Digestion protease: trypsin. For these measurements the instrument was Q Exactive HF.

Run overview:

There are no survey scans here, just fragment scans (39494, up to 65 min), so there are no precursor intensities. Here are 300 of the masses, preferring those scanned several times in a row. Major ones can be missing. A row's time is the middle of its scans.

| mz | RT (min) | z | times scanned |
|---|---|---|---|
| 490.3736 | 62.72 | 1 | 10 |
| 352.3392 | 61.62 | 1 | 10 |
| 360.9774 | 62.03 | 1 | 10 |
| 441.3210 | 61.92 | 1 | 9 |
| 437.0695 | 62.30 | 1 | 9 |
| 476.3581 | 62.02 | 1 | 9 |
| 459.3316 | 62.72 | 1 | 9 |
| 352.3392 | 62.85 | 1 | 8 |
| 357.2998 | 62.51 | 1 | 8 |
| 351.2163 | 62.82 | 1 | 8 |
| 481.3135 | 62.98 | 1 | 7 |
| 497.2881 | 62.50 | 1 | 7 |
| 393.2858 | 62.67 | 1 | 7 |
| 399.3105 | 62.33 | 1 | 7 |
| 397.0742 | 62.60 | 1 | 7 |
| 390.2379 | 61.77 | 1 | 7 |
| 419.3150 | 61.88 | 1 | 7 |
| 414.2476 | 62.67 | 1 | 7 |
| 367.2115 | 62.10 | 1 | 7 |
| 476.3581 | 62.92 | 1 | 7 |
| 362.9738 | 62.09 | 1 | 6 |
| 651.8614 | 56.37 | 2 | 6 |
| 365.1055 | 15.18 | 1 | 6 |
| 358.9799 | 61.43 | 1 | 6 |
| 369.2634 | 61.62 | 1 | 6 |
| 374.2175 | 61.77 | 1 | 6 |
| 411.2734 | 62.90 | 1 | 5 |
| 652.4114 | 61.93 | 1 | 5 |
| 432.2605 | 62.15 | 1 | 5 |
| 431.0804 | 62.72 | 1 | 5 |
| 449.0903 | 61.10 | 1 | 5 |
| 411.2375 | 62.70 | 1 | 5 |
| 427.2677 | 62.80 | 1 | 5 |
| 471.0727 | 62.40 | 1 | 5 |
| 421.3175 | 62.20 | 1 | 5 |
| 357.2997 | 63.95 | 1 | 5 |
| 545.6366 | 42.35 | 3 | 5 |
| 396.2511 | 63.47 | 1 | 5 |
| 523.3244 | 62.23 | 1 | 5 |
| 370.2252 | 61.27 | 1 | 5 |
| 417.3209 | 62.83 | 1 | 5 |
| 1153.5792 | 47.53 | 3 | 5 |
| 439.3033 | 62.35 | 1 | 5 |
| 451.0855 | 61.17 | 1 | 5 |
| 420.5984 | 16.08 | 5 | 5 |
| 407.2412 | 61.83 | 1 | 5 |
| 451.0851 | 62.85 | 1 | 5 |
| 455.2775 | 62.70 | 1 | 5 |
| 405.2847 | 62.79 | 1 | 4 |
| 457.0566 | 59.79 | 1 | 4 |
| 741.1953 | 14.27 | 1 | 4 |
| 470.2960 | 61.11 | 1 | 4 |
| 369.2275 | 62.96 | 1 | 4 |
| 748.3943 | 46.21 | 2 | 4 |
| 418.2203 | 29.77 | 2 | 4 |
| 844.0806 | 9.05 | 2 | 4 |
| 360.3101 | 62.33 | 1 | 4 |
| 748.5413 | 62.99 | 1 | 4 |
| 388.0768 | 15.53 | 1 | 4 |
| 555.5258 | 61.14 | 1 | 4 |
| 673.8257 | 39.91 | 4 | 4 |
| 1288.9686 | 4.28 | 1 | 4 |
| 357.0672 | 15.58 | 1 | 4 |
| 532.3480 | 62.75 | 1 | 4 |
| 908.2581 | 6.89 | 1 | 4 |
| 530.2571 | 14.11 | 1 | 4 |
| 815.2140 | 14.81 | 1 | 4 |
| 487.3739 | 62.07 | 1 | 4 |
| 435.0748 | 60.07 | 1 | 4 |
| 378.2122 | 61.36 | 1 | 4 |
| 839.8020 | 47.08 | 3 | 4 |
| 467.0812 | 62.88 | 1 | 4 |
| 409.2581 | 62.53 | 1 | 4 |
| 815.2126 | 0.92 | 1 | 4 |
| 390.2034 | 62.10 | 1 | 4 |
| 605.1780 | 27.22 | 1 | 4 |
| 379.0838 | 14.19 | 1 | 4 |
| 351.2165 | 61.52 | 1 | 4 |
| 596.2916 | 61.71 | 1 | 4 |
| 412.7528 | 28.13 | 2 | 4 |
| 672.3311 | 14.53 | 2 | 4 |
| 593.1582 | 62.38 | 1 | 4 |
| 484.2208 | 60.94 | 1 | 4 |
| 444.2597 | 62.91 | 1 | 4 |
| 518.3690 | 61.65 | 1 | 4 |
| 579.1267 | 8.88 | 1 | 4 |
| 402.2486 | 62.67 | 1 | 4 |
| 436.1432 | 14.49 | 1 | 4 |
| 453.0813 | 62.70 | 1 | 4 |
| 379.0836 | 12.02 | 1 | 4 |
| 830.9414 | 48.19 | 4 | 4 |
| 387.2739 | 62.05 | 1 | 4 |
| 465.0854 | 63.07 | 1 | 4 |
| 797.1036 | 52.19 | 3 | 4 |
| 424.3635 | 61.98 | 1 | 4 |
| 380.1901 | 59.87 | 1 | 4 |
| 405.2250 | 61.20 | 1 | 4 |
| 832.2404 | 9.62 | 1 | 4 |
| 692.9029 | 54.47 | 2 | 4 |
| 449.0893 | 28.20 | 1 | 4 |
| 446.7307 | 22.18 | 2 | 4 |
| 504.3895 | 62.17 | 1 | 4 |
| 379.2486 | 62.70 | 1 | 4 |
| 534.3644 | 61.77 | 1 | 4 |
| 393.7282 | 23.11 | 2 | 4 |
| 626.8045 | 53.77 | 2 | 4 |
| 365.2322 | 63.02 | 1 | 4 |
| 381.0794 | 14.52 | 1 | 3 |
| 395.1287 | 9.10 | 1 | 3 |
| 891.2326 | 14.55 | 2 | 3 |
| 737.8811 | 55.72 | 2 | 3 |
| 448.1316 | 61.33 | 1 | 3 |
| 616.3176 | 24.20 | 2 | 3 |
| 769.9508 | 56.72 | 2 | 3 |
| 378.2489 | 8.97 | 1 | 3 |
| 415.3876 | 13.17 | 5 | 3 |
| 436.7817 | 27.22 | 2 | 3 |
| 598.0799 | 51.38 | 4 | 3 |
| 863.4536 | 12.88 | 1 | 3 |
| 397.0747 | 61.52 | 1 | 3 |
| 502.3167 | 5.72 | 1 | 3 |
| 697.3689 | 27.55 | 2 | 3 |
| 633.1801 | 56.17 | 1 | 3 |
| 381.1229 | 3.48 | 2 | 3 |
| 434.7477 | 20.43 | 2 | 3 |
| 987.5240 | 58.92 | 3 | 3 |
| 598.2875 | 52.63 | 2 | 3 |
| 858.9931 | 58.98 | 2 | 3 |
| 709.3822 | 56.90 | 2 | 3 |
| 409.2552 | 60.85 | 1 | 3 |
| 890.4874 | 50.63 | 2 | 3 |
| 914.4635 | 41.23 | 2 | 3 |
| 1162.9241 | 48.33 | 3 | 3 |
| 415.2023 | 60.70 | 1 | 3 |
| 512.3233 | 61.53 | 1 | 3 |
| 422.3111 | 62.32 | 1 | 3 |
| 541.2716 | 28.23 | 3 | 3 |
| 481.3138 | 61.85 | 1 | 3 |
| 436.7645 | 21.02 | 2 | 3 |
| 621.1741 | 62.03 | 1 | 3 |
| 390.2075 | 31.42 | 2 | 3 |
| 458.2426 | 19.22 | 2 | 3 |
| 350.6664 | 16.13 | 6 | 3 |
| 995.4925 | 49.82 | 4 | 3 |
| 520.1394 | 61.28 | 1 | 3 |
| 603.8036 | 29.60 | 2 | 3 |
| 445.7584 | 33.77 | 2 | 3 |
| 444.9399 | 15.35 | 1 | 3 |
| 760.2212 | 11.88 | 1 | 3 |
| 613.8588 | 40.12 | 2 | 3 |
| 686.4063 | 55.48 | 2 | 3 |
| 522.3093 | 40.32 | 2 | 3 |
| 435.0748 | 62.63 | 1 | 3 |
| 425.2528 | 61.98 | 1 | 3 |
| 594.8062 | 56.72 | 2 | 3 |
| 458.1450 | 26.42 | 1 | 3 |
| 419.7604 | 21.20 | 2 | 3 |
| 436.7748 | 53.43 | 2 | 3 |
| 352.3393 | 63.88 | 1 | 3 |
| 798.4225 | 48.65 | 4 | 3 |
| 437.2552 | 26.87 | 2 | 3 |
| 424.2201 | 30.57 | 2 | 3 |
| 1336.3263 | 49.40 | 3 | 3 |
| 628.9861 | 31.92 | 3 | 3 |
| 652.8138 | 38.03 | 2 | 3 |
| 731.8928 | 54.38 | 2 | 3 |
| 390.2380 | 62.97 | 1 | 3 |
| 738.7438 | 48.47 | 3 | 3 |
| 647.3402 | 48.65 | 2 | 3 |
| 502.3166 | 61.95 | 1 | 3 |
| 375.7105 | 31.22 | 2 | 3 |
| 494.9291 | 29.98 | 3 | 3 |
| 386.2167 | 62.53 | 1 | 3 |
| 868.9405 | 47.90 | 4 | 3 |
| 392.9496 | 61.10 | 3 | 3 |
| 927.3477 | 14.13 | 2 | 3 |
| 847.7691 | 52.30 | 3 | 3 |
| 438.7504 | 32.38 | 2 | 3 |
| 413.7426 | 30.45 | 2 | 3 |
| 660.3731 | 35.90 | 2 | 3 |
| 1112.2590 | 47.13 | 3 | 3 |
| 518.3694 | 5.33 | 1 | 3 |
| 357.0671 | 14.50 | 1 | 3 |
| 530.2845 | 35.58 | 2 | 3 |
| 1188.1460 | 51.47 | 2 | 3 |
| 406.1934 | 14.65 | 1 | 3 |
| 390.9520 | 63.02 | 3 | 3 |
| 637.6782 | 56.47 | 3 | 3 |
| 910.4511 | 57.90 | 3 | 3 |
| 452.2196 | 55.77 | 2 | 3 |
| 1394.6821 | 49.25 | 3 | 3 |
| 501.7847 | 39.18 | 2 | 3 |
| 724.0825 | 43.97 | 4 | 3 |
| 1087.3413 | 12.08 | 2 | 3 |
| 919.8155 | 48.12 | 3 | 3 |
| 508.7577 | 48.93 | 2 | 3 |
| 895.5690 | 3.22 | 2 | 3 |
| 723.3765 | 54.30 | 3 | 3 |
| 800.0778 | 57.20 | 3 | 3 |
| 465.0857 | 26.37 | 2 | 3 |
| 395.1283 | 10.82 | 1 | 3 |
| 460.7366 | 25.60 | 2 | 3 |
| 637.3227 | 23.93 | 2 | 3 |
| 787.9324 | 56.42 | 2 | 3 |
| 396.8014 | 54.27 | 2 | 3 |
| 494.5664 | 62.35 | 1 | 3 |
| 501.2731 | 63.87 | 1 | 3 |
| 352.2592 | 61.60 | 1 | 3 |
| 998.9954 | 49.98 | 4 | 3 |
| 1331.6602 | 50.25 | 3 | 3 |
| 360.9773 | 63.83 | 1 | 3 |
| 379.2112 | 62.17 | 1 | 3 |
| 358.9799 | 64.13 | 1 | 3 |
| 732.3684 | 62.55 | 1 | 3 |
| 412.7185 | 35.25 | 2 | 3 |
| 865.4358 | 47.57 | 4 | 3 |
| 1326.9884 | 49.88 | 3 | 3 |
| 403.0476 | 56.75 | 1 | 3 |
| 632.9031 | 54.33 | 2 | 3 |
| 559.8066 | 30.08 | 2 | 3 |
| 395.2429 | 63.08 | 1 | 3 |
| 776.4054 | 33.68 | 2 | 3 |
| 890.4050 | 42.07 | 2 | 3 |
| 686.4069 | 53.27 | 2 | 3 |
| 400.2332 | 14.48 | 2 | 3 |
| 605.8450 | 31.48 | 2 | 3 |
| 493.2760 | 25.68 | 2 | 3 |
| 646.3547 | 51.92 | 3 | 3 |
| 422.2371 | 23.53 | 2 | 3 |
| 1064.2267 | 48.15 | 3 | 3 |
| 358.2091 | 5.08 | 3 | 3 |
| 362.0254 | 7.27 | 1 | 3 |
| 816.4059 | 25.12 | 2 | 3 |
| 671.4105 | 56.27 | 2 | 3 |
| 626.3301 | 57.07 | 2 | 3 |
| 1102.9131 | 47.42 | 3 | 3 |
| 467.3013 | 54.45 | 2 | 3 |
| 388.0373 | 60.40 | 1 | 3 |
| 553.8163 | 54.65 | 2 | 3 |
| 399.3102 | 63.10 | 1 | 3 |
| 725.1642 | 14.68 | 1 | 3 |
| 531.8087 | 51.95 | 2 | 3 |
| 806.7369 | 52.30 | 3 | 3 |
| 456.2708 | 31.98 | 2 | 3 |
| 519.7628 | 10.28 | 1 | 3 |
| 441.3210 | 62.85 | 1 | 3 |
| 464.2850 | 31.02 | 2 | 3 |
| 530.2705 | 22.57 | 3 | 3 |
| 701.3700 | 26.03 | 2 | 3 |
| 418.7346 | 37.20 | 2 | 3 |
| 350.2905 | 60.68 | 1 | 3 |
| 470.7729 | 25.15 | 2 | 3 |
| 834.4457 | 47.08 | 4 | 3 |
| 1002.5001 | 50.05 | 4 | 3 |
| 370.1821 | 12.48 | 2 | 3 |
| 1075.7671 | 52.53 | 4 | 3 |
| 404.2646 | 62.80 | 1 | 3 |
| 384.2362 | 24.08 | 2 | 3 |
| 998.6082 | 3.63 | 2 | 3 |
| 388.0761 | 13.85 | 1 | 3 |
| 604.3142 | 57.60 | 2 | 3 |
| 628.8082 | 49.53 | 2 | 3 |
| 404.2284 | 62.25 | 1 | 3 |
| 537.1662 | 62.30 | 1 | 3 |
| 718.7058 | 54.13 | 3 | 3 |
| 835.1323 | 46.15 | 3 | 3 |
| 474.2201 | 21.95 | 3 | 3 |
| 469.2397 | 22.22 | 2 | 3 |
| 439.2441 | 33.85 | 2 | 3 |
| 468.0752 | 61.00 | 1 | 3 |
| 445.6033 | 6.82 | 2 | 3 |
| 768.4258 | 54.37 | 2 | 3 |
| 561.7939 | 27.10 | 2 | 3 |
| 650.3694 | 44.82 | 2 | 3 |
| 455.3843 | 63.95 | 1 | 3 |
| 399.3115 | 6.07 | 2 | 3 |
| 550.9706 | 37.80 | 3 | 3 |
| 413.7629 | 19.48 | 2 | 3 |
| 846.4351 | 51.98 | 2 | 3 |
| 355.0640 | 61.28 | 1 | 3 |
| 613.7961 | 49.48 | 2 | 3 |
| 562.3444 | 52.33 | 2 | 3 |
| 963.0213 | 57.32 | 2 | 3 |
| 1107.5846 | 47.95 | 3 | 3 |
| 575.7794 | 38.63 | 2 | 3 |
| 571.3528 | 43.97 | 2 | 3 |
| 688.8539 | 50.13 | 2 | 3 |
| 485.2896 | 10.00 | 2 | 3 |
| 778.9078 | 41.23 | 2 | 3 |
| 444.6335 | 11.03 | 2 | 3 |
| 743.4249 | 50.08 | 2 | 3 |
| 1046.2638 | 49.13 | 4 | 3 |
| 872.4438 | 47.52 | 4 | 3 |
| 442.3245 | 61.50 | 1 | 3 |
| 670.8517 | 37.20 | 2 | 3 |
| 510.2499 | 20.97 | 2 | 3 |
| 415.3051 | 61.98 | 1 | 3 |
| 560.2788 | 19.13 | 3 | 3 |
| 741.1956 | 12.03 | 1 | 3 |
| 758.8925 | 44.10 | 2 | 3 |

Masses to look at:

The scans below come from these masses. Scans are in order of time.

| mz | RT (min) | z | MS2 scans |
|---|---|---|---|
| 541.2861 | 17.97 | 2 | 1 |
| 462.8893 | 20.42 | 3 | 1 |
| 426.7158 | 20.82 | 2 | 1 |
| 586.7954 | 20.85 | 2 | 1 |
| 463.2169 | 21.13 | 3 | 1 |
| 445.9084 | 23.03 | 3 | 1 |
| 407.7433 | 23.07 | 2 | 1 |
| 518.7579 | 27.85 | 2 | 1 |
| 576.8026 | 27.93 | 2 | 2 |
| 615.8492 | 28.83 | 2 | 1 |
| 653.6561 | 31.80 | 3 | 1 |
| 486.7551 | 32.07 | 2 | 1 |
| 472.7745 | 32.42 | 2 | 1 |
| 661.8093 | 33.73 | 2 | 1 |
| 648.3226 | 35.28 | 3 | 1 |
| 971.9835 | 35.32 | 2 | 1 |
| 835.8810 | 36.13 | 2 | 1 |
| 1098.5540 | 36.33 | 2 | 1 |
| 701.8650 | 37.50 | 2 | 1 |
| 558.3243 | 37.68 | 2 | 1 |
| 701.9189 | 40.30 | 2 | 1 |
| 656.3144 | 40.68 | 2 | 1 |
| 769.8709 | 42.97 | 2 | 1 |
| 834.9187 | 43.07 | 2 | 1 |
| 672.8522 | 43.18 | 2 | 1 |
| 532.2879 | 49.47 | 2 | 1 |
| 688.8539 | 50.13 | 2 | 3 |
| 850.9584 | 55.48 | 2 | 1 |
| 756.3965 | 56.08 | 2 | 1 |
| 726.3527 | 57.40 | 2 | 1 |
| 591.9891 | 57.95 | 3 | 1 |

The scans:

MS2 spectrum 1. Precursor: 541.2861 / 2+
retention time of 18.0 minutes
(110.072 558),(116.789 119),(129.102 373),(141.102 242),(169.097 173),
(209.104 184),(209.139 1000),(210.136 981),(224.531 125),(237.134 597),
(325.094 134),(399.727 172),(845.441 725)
Assignment: HVPSTDGQLK (confidence 60%) or something unlisted (confidence 40%)
Interpreted peaks:
110.072 Imm-H
129.102 y1-H2O
209.139 a2
237.134 b2
845.441 y8

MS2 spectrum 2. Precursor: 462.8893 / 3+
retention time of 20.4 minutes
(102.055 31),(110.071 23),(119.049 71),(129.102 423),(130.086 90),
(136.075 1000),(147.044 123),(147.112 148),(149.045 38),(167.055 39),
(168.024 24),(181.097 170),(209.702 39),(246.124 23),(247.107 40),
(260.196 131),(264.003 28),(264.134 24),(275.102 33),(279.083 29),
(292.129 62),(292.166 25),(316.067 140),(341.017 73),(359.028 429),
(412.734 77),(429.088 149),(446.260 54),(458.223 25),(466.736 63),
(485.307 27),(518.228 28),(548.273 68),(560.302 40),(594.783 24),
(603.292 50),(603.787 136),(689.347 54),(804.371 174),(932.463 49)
Assignment: YQYKDENGELK (confidence 99%)
Interpreted peaks:
102.055 Imm-E
129.102 y1-H2O
130.086 y1-NH3
136.075 Imm-Y
147.112 y1
260.196 y2
264.134 a2
275.102 b2-NH3
292.129 b2
292.166 internal YK
446.260 y4
458.223 y8-NH3^2
466.736 y8^2
548.273 y9^2
560.302 y5
603.292 y10-H2O^2
603.787 y10-NH3^2
689.347 y6
804.371 y7
932.463 y8

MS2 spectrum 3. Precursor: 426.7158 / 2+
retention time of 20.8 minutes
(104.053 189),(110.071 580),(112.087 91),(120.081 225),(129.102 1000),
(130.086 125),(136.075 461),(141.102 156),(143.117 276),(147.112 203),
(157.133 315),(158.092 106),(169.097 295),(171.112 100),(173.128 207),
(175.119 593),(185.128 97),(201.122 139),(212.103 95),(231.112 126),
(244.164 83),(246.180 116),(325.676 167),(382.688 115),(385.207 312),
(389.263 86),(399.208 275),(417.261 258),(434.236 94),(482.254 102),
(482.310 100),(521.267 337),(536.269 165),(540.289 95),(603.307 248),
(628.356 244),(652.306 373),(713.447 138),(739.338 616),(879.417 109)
Assignment: ISMSTTGR (confidence 99%)
Interpreted peaks:
104.053 Imm-M
112.087 Imm-R-NH3
158.092 y1-NH3
173.128 a2
175.119 y1
201.122 b2
434.236 y4
521.267 y5
652.306 y6
739.338 y7

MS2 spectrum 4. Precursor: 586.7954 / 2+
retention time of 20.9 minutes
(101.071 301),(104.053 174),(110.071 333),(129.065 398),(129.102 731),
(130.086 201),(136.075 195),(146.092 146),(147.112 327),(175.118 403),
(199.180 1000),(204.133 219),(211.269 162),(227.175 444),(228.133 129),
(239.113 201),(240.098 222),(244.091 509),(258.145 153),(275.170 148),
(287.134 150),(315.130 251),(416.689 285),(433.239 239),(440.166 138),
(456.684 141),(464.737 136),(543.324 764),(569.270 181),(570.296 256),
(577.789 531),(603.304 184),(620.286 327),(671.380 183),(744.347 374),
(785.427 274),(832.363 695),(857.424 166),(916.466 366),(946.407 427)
Assignment: QQMNQPASIR (confidence 98%)
Interpreted peaks:
101.071 a1
104.053 Imm-M
175.118 y1
239.113 b2-H2O
240.098 b2-NH3
543.324 y5
577.789 p-H2O^2
671.380 y6
785.427 y7
916.466 y8

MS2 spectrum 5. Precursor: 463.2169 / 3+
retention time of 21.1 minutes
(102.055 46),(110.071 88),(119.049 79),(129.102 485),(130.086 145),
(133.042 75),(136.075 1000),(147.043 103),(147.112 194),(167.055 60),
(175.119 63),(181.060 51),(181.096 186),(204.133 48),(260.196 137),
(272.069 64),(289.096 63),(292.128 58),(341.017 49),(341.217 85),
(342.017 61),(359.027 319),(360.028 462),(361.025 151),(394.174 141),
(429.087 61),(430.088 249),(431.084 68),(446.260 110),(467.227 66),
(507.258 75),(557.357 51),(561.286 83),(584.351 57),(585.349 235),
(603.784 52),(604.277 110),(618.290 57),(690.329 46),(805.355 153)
Compared with scan 2, this peptide measures about 0.98 Da heavier. The peaks in common include that scan's b2, y1, y2 and y4. Moved by the same mass, divided by the ion's charge: scan 2's y5 to 561.286, y6 to 690.329, y7 to 805.355, y8^2 to 467.227.
Assignment: YQYKDEN(deam)GELK (confidence 99%)
Interpreted peaks:
102.055 Imm-E
129.102 y1-H2O
130.086 y1-NH3
136.075 Imm-Y
147.112 y1
260.196 y2
292.128 b2
394.174 y7-H2O^2
446.260 y4
467.227 y8^2
561.286 y5
603.784 y10-H2O^2
604.277 y10-NH3^2
690.329 y6
805.355 y7

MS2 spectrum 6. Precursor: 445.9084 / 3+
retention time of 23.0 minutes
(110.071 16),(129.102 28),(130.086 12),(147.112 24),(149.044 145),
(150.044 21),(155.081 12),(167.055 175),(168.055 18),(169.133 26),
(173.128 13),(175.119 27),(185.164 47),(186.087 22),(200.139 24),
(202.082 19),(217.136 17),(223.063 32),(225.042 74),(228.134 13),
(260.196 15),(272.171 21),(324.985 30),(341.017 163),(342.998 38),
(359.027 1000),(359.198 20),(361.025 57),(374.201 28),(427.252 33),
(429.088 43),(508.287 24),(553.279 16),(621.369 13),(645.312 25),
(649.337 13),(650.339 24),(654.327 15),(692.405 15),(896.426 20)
Assignment: LVNLGNATGHPSR (confidence 90%)
Interpreted peaks:
110.071 Imm-H
175.119 y1
185.164 a2
359.198 y3
553.279 y5
654.327 y6
896.426 y9

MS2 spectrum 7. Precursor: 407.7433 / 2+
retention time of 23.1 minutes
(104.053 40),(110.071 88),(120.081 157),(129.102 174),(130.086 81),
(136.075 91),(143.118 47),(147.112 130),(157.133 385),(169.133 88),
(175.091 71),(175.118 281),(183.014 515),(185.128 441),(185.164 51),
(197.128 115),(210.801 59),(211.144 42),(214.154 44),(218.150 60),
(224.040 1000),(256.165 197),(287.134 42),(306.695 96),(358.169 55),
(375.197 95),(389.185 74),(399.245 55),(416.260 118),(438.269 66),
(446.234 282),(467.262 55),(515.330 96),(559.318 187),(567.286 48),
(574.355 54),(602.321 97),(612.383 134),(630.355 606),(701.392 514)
Assignment: IAALAAER (confidence 99%)
Interpreted peaks:
157.133 a2
175.118 y1
185.128 b2
256.165 b3
287.134 y2-NH3
358.169 y3-NH3
375.197 y3
446.234 y4
559.318 y5
630.355 y6
701.392 y7

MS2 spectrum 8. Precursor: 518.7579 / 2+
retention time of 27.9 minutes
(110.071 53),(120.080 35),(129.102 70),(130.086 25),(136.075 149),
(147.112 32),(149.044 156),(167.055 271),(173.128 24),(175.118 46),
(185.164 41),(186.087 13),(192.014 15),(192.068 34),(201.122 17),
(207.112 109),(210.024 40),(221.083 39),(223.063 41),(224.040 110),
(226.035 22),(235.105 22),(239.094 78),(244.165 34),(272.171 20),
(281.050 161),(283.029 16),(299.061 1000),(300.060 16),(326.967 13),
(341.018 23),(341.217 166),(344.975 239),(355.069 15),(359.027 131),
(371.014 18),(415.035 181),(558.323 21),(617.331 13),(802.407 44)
Assignment: AYGQFEPPK (confidence 99%)
Interpreted peaks:
120.080 Imm-F
129.102 y1-H2O
130.086 y1-NH3
136.075 Imm-Y
147.112 y1
207.112 a2
235.105 b2
244.165 y2
341.217 y3
617.331 y5
802.407 y7

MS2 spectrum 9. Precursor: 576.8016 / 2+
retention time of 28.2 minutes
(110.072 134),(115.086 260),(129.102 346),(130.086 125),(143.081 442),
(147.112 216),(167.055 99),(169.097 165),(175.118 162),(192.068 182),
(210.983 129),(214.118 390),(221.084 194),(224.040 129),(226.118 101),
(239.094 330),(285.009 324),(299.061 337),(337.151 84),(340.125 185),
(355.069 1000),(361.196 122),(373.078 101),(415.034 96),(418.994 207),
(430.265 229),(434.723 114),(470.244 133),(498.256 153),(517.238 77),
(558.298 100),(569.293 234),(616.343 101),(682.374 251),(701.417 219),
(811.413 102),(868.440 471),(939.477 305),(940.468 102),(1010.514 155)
Assignment: AAAAGELAHWR (confidence 99%)
Interpreted peaks:
110.072 Imm-H
115.086 a2
143.081 b2
175.118 y1
214.118 b3
361.196 y2
434.723 y7^2
470.244 y8^2
498.256 y3
569.293 y4
682.374 y5
811.413 y6
868.440 y7
939.477 y8
1010.514 y9

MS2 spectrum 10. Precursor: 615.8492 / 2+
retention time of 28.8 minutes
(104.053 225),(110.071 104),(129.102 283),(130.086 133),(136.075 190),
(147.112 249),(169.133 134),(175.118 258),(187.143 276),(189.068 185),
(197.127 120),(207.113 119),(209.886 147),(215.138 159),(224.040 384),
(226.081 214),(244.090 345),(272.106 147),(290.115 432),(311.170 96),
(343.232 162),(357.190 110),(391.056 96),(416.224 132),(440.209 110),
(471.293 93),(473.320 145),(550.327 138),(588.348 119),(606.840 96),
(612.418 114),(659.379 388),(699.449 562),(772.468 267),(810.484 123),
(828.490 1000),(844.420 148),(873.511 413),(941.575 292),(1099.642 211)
Assignment: MGTIESLRPVK (confidence 99%)
Interpreted peaks:
104.053 Imm-M
129.102 y1-H2O
130.086 y1-NH3
147.112 y1
169.133 internal PV-CO
187.143 internal TI-CO
189.068 b2
197.127 internal PV
215.138 internal TI
272.106 b3-H2O
290.115 b3
343.232 y3
471.293 y8^2
550.327 y10^2
606.840 p-H2O^2
612.418 y5
699.449 y6
810.484 y7-H2O
828.490 y7
941.575 y8
1099.642 y10

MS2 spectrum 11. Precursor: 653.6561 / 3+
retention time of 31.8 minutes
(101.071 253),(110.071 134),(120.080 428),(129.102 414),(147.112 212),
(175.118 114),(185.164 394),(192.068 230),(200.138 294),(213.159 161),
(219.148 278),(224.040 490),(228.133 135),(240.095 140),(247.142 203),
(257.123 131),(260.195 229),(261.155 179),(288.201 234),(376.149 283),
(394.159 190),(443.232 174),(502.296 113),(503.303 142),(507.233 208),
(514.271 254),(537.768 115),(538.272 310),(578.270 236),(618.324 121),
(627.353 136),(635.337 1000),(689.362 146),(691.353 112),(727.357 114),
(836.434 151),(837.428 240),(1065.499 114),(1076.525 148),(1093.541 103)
Assignment: VFMQPAHEGTGIIAGGAM(ox)R (confidence 90%)
Interpreted peaks:
101.071 Imm-Q
110.071 Imm-H
120.080 Imm-F
175.118 y1
219.148 a2
247.142 b2
257.123 internal AGGA
443.232 y5-CH4SO
507.233 y5
514.271 y6-CH4SO
578.270 y6
627.353 y7-CH4SO
691.353 y7
727.357 y15^2

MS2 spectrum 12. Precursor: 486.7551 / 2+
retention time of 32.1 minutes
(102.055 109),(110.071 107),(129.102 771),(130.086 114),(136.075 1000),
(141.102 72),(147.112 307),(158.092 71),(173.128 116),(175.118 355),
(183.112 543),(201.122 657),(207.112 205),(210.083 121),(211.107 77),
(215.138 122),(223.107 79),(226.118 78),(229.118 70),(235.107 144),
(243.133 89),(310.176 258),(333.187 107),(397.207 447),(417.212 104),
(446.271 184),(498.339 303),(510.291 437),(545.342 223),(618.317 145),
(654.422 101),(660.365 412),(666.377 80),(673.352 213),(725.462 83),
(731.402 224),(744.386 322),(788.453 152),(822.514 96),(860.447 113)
Assignment: EVAYLSYK (confidence 99%)
Interpreted peaks:
102.055 a1
129.102 y1-H2O
130.086 y1-NH3
136.075 Imm-Y
147.112 y1
201.122 a2
207.112 internal AY-CO
211.107 b2-H2O
229.118 b2
235.107 internal AY
310.176 y2
397.207 y3
510.291 y4
673.352 y5
744.386 y6

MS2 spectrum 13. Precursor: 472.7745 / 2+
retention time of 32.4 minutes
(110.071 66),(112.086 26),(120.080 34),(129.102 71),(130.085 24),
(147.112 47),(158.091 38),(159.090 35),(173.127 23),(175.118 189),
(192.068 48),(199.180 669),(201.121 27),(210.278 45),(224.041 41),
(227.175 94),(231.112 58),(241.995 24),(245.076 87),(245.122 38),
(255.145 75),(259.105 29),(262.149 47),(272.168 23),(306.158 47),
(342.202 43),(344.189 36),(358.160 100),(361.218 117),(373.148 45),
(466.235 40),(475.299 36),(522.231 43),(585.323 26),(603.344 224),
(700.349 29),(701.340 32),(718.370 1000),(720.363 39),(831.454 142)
Assignment: LIDEIVSR (confidence 99%)
Interpreted peaks:
112.086 Imm-R-NH3
158.091 y1-NH3
175.118 y1
199.180 a2
227.175 b2
245.076 internal DE
245.122 y2-NH3
262.149 y2
342.202 b3
344.189 y3-NH3
358.160 internal IDE
361.218 y3
603.344 y5
701.340 y6-NH3
718.370 y6
831.454 y7

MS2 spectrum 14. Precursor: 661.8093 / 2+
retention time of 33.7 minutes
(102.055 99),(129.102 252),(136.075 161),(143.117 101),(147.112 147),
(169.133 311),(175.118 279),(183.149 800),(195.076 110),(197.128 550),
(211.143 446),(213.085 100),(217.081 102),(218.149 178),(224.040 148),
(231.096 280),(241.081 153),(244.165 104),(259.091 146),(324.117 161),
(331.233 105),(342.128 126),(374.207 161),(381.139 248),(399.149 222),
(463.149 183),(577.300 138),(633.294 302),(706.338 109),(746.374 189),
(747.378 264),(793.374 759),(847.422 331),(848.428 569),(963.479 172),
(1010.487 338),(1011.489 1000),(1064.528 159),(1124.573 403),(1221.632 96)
Assignment: EETGISEMDIAK (confidence 99%)
Interpreted peaks:
102.055 a1
129.102 y1-H2O
147.112 y1
218.149 y2
231.096 a2
241.081 b2-H2O
259.091 b2
331.233 y3
342.128 b3-H2O
399.149 b4-H2O
463.149 internal SEMD
577.300 y5
706.338 y6
793.374 y7
963.479 y9
1064.528 y10

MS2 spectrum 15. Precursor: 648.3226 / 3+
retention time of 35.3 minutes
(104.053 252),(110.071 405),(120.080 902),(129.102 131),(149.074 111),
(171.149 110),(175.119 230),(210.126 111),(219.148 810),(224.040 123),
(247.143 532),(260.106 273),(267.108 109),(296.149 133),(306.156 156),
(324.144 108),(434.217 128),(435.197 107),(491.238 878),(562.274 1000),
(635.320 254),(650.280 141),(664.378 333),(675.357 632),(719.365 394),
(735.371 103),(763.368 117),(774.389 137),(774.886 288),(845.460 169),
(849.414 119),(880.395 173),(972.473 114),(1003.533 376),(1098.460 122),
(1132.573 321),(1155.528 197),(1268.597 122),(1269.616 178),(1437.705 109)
Compared with scan 11, this peptide measures about 16.00 Da lighter. Recurring here: scan 11's b2 and y1. Shifted by that mass, divided by the ion's charge: that scan's y5 to 491.238, y6 to 562.274, y7 to 675.357, y15^2 to 719.365.
Assignment: VFMQPAHEGTGIIAGGAMR (confidence 99%)
Interpreted peaks:
104.053 Imm-M
110.071 Imm-H
120.080 Imm-F
175.119 y1
219.148 a2
247.143 b2
260.106 internal MQ
267.108 internal HE
306.156 y2
434.217 y4
435.197 internal PAHE
491.238 y5
562.274 y6
635.320 y13^2
675.357 y7
719.365 y15^2
774.389 y16-H2O^2
774.886 b16-H2O^2
845.460 y9
1003.533 y11
1132.573 y12
1155.528 b11
1268.597 b12
1269.616 y13
1437.705 y15

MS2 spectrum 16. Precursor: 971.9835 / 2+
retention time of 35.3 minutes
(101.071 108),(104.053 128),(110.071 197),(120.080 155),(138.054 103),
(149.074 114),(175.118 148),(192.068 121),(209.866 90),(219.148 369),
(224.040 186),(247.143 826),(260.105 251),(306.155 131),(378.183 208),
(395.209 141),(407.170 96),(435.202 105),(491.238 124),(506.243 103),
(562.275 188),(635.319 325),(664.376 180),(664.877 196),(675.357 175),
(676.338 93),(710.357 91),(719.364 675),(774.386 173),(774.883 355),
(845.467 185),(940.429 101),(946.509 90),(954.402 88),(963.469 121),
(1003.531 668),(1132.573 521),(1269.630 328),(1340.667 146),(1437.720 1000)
The same neutral mass as scan 15, in a different charge state and at about the same time. The peaks in common include scan 15's y7, y9, y11, y12, y13, y13^2, y15 and y15^2.
Assignment: VFMQPAHEGTGIIAGGAMR (confidence 99%)
Interpreted peaks:
101.071 Imm-Q
104.053 Imm-M
110.071 Imm-H
120.080 Imm-F
175.118 y1
219.148 a2
247.143 b2
260.105 internal MQ
306.155 y2
378.183 b3
407.170 internal FMQ
491.238 y5
506.243 b4
562.275 y6
635.319 y13^2
675.357 y7
710.357 y15-H2O^2
719.364 y15^2
774.386 y16-H2O^2
774.883 b16-H2O^2
845.467 y9
940.429 b8
946.509 y10
963.469 p-NH3^2
1003.531 y11
1132.573 y12
1269.630 y13
1340.667 y14
1437.720 y15

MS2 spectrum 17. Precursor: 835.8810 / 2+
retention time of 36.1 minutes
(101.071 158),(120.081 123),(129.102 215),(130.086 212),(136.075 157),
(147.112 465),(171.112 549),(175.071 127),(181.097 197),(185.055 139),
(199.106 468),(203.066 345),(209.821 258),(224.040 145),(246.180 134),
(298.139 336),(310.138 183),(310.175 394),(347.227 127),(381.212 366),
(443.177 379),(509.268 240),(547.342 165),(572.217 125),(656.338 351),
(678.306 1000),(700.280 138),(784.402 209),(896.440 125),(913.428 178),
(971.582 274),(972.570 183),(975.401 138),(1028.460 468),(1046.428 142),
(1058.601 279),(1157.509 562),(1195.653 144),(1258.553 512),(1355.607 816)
Assignment: DSLPTEDEQFQAYK (confidence 99%)
Interpreted peaks:
101.071 Imm-Q
120.081 Imm-F
129.102 y1-H2O
130.086 y1-NH3
136.075 Imm-Y
147.112 y1
171.112 internal PT-CO
175.071 a2
181.097 internal PT-H2O
185.055 b2-H2O
199.106 internal PT
203.066 b2
298.139 b3-H2O
310.175 y2
381.212 y3
443.177 internal PTED
509.268 y4
572.217 internal PTEDE
656.338 y5
678.306 y11^2
700.280 internal PTEDEQ
784.402 y6
1028.460 y8
1157.509 y9
1258.553 y10
1355.607 y11

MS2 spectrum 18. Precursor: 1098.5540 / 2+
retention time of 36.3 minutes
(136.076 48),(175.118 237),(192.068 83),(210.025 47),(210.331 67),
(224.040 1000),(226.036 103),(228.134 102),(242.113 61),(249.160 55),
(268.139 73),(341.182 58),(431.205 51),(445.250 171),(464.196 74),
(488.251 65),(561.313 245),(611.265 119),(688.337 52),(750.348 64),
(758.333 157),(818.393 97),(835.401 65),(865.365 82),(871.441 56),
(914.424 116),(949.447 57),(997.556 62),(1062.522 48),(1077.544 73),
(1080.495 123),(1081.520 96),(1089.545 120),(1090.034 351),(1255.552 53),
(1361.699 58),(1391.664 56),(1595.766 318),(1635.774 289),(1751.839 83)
Assignment: IYQRPFGGQSLNFGGEQAAR (confidence 90%)
Interpreted peaks:
136.076 Imm-Y
175.118 y1
249.160 a2
445.250 y4
561.313 b4
688.337 y7
818.393 y16^2
835.401 y8
949.447 y9
1062.522 y10
1089.545 p-H2O^2
1090.034 p-NH3^2
1361.699 b12
1391.664 y14
1635.774 y16
1751.839 b16

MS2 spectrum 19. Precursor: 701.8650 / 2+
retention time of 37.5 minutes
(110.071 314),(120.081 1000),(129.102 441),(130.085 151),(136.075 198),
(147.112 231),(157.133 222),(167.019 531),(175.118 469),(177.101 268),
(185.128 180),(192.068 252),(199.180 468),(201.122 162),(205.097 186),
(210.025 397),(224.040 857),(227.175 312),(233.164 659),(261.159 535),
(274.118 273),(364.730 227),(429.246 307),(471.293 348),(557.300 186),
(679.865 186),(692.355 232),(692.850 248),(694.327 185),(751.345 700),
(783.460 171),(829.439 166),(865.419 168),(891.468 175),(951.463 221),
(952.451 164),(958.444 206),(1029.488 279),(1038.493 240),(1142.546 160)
Assignment: FLIADEENPNLK (confidence 90%)
Interpreted peaks:
120.081 Imm-F
129.102 y1-H2O
130.085 y1-NH3
147.112 y1
233.164 a2
261.159 b2
471.293 y4
692.850 p-H2O^2
958.444 y8
1029.488 b9

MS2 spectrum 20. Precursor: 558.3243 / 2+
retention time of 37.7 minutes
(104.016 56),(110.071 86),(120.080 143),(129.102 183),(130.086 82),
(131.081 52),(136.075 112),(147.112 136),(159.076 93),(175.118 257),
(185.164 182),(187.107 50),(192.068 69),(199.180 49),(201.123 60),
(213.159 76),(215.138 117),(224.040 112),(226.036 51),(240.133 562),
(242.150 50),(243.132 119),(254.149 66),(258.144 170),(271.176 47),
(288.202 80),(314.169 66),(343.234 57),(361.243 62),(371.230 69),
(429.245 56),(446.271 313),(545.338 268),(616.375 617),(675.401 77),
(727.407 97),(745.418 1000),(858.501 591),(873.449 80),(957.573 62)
Assignment: ASVIEAVGTIR (confidence 99%)
Interpreted peaks:
131.081 a2
159.076 b2
175.118 y1
185.164 internal VI-CO
187.107 internal SV
213.159 internal VI
215.138 internal TI
240.133 b3-H2O
243.132 internal IE
258.144 b3
271.176 y2-NH3
288.202 y2
314.169 internal IEA
343.234 a4
371.230 b4
429.245 y4-NH3
446.271 y4
545.338 y5
616.375 y6
745.418 y7
858.501 y8
957.573 y9

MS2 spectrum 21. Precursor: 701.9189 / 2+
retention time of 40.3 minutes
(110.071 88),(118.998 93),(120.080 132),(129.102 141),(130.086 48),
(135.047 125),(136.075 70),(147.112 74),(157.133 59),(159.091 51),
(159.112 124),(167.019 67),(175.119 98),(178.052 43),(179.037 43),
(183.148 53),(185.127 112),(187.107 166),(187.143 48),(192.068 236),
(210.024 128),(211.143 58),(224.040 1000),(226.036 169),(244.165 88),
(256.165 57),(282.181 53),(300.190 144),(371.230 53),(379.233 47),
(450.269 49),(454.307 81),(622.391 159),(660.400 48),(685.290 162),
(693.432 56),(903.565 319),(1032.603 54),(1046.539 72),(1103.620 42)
Assignment: SVLAEPLAPAPLPK (confidence 99%)
Interpreted peaks:
129.102 y1-H2O
130.086 y1-NH3
147.112 y1
159.112 a2
187.107 b2
244.165 y2
282.181 b3-H2O
300.190 b3
371.230 b4
379.233 internal PLAP
450.269 internal PLAPA
454.307 y4
622.391 y6
693.432 y7
903.565 y9
1032.603 y10

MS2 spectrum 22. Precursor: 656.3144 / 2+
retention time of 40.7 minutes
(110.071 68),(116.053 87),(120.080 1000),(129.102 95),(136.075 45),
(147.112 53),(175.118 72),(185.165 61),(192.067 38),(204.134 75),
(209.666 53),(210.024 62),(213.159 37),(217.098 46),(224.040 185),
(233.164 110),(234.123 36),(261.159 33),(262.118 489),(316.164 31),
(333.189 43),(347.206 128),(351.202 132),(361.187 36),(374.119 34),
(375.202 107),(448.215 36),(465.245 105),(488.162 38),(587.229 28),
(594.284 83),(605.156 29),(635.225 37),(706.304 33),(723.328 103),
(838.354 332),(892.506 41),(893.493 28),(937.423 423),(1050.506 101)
Assignment: GGFIVDEENFGK (confidence 99%)
Interpreted peaks:
120.080 Imm-F
129.102 y1-H2O
147.112 y1
185.165 internal IV-CO
204.134 y2
213.159 internal IV
233.164 internal FI-CO
234.123 a3
261.159 internal FI
262.118 b3
333.189 y3-H2O
347.206 a4
351.202 y3
374.119 internal DEE
375.202 b4
448.215 y4-NH3
465.245 y4
488.162 internal DEEN
594.284 y5
706.304 y6-NH3
723.328 y6
838.354 y7
937.423 y8
1050.506 y9

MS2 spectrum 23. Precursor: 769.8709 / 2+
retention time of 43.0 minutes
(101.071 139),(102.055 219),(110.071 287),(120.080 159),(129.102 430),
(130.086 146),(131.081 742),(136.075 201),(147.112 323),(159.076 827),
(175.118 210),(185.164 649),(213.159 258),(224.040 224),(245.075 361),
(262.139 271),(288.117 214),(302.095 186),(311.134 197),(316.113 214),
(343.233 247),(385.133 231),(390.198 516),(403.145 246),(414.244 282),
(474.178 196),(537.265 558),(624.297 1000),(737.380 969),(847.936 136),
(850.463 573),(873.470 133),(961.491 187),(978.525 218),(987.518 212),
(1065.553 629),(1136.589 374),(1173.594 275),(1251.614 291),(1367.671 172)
Assignment: SAEDASQILSFGADK (confidence 99%)
Interpreted peaks:
101.071 Imm-Q
102.055 Imm-E
120.080 Imm-F
129.102 y1-H2O
130.086 y1-NH3
131.081 a2
147.112 y1
159.076 b2
245.075 internal ED
262.139 y2
288.117 b3
316.113 internal AED
385.133 b4-H2O
390.198 y4
403.145 b4
474.178 b5
537.265 y5
624.297 y6
737.380 y7
850.463 y8
961.491 y9-NH3
978.525 y9
1065.553 y10
1136.589 y11
1251.614 y12

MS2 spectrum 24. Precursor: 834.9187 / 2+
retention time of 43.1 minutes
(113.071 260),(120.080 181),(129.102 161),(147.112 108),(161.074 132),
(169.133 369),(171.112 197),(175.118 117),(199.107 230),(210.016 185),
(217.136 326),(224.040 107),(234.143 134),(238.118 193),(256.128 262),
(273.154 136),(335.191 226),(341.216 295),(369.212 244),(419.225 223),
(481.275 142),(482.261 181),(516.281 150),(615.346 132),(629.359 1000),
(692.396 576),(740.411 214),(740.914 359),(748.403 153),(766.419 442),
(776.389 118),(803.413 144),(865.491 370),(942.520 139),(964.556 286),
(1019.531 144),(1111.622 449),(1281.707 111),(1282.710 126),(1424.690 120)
Assignment: LMGGSGFAQQPLFTSK (confidence 90%)
Interpreted peaks:
120.080 Imm-F
129.102 y1-H2O
147.112 y1
217.136 a2
234.143 y2
335.191 y3
482.261 y4
692.396 y6
1424.690 y14

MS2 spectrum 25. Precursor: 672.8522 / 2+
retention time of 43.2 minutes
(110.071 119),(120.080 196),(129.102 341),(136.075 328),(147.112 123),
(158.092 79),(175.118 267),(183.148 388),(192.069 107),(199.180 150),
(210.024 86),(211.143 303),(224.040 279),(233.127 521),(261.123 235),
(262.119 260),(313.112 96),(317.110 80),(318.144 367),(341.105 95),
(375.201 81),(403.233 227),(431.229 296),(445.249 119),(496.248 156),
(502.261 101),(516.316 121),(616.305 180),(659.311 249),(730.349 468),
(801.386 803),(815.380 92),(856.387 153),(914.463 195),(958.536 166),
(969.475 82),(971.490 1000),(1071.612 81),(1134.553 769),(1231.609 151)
Assignment: LPYGLAAYAYSR (confidence 99%)
Interpreted peaks:
136.075 Imm-Y
158.092 y1-NH3
175.118 y1
183.148 a2
211.143 b2
233.127 internal PY-CO
261.123 internal PY
318.144 internal PYG
403.233 a4
431.229 b4
496.248 y4
502.261 internal PYGLA
616.305 y11^2
659.311 y5
730.349 y6
801.386 y7
914.463 y8
971.490 y9
1134.553 y10
1231.609 y11

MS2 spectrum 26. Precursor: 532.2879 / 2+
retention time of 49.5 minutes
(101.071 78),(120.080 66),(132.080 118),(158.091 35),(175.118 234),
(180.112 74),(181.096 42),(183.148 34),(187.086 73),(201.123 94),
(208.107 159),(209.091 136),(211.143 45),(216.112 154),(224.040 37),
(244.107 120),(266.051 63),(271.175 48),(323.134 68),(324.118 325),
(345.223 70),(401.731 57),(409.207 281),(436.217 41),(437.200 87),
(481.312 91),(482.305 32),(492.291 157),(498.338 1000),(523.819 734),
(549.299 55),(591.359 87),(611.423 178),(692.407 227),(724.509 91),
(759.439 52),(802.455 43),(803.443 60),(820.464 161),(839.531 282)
Assignment: GWQTVFGLR (confidence 99%)
Interpreted peaks:
101.071 Imm-Q
120.080 Imm-F
158.091 y1-NH3
175.118 y1
216.112 a2
244.107 b2
271.175 y2-NH3
345.223 y3
401.731 y7-H2O^2
492.291 y4
591.359 y5
692.407 y6
802.455 y7-H2O
803.443 y7-NH3
820.464 y7
Probable co-eluting peptide: QPDLIPLLR, charge 2, m/z 532.83; its peaks: y4 498.338, y5 611.423, y6 724.509, y7 839.531

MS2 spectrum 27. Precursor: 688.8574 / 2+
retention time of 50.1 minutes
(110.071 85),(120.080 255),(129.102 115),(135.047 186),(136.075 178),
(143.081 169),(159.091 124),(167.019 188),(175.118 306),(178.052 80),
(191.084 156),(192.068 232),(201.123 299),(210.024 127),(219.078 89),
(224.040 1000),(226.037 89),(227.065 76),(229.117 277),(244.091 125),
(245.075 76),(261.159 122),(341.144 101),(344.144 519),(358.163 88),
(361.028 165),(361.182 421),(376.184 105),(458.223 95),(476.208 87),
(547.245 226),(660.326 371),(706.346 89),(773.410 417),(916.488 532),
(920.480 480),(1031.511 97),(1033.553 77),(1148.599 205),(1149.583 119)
Assignment: VEDLFILADGER (confidence 99%)
Interpreted peaks:
120.080 Imm-F
175.118 y1
201.123 a2
227.065 internal ED-H2O
229.117 b2
244.091 internal ADG
245.075 internal ED
261.159 internal LF
344.144 b3
361.182 y3
376.184 internal DLF
476.208 y4
547.245 y5
660.326 y6
773.410 y7
920.480 y8
1033.553 y9
1148.599 y10

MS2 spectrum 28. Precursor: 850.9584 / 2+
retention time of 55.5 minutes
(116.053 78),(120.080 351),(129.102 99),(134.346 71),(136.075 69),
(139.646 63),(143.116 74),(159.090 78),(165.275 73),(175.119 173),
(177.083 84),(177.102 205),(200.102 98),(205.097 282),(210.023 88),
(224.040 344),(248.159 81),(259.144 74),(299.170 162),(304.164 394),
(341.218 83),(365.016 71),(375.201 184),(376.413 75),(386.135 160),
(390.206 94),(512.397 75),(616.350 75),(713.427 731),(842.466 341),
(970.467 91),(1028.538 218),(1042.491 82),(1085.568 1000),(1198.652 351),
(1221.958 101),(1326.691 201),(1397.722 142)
Assignment: GFVAQLGWEPLLNTR (confidence 99%)
Interpreted peaks:
120.080 Imm-F
159.090 Imm-W
175.119 y1
177.102 a2
200.102 internal AQ
205.097 b2
299.170 internal VAQ
304.164 b3
341.218 internal LLN
375.201 b4
390.206 y3
616.350 b6
713.427 y6
842.466 y7
970.467 b9-H2O
1028.538 y8
1085.568 y9
1198.652 y10
1326.691 y11

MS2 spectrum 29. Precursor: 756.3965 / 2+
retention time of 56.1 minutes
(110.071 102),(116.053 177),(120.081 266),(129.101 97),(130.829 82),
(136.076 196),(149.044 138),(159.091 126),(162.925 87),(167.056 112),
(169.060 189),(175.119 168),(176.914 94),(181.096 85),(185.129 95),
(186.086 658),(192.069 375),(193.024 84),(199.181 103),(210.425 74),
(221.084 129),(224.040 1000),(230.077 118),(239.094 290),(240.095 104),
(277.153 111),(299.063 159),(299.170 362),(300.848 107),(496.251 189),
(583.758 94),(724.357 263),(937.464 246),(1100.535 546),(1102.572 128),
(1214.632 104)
Assignment: GQLIYNVIDSFSR (confidence 98%)
Interpreted peaks:
120.081 Imm-F
136.076 Imm-Y
169.060 b2-NH3
175.119 y1
186.086 b2
277.153 internal IY
299.170 b3
496.251 y4
724.357 y6
937.464 y8
1100.535 y9

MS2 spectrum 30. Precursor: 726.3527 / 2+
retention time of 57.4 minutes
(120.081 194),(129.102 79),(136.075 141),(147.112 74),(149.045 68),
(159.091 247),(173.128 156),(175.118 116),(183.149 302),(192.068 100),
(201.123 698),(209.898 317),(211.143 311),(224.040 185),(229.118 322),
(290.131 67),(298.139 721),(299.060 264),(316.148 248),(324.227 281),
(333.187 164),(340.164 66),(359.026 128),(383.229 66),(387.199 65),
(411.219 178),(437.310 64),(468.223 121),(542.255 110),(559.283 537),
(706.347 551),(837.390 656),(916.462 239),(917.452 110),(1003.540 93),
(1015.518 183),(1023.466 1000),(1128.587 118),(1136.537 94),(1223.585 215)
Assignment: DISIWMFPEGTR (confidence 99%)
Interpreted peaks:
120.081 Imm-F
159.091 Imm-W
175.118 y1
201.123 a2
229.118 b2
298.139 b3-H2O
316.148 b3
333.187 y3
387.199 internal SIW
411.219 b4-H2O
542.255 y5-NH3
559.283 y5
706.347 y6
837.390 y7
1023.466 y8
1136.537 y9
1223.585 y10

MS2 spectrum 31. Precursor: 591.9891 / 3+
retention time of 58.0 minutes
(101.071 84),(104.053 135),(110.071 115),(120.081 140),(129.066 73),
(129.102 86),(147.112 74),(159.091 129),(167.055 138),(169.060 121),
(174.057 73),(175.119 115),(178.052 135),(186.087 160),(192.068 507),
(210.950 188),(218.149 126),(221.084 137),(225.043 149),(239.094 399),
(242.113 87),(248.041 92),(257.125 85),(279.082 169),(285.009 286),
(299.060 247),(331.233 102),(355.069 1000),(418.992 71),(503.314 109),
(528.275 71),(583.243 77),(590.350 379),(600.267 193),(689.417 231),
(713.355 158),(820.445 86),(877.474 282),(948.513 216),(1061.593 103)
Assignment: GQSAQQLLAGMVSTALAK (confidence 99%)
Interpreted peaks:
101.071 Imm-Q
104.053 Imm-M
129.102 y1-H2O
147.112 y1
169.060 b2-NH3
186.087 b2
218.149 y2
331.233 y3
503.314 y5
583.243 b6-NH3
590.350 y6
600.267 b6
689.417 y7
713.355 b7
820.445 y8
877.474 y9
948.513 y10
1061.593 y11

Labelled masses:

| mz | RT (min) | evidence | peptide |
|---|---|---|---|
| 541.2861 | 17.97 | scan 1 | HVPSTDGQLK (uncertain) |
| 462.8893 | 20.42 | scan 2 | YQYKDENGELK |
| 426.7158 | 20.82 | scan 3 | ISMSTTGR |
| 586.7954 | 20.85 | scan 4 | QQMNQPASIR |
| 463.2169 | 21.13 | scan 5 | YQYKDEN(deam)GELK |
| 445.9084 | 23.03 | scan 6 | LVNLGNATGHPSR |
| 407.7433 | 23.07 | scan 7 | IAALAAER |
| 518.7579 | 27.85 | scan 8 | AYGQFEPPK |
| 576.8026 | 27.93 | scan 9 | AAAAGELAHWR |
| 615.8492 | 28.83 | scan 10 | MGTIESLRPVK |
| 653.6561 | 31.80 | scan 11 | VFMQPAHEGTGIIAGGAM(ox)R |
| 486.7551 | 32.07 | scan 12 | EVAYLSYK |
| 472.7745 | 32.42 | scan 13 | LIDEIVSR |
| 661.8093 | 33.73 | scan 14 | EETGISEMDIAK |
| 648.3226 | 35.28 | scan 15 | VFMQPAHEGTGIIAGGAMR |
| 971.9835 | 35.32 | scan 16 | VFMQPAHEGTGIIAGGAMR |
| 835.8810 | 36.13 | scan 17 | DSLPTEDEQFQAYK |
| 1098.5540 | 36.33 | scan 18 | IYQRPFGGQSLNFGGEQAAR |
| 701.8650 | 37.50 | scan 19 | FLIADEENPNLK |
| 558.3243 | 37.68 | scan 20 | ASVIEAVGTIR |
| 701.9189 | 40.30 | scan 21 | SVLAEPLAPAPLPK |
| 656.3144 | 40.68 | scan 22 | GGFIVDEENFGK |
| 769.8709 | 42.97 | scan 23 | SAEDASQILSFGADK |
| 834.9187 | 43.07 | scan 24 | LMGGSGFAQQPLFTSK |
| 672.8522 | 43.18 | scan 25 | LPYGLAAYAYSR |
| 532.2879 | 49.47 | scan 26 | GWQTVFGLR |
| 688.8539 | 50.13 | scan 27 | VEDLFILADGER |
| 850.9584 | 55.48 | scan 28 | GFVAQLGWEPLLNTR |
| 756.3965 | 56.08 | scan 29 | GQLIYNVIDSFSR |
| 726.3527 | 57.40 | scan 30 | DISIWMFPEGTR |
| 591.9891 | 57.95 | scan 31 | GQSAQQLLAGMVSTALAK |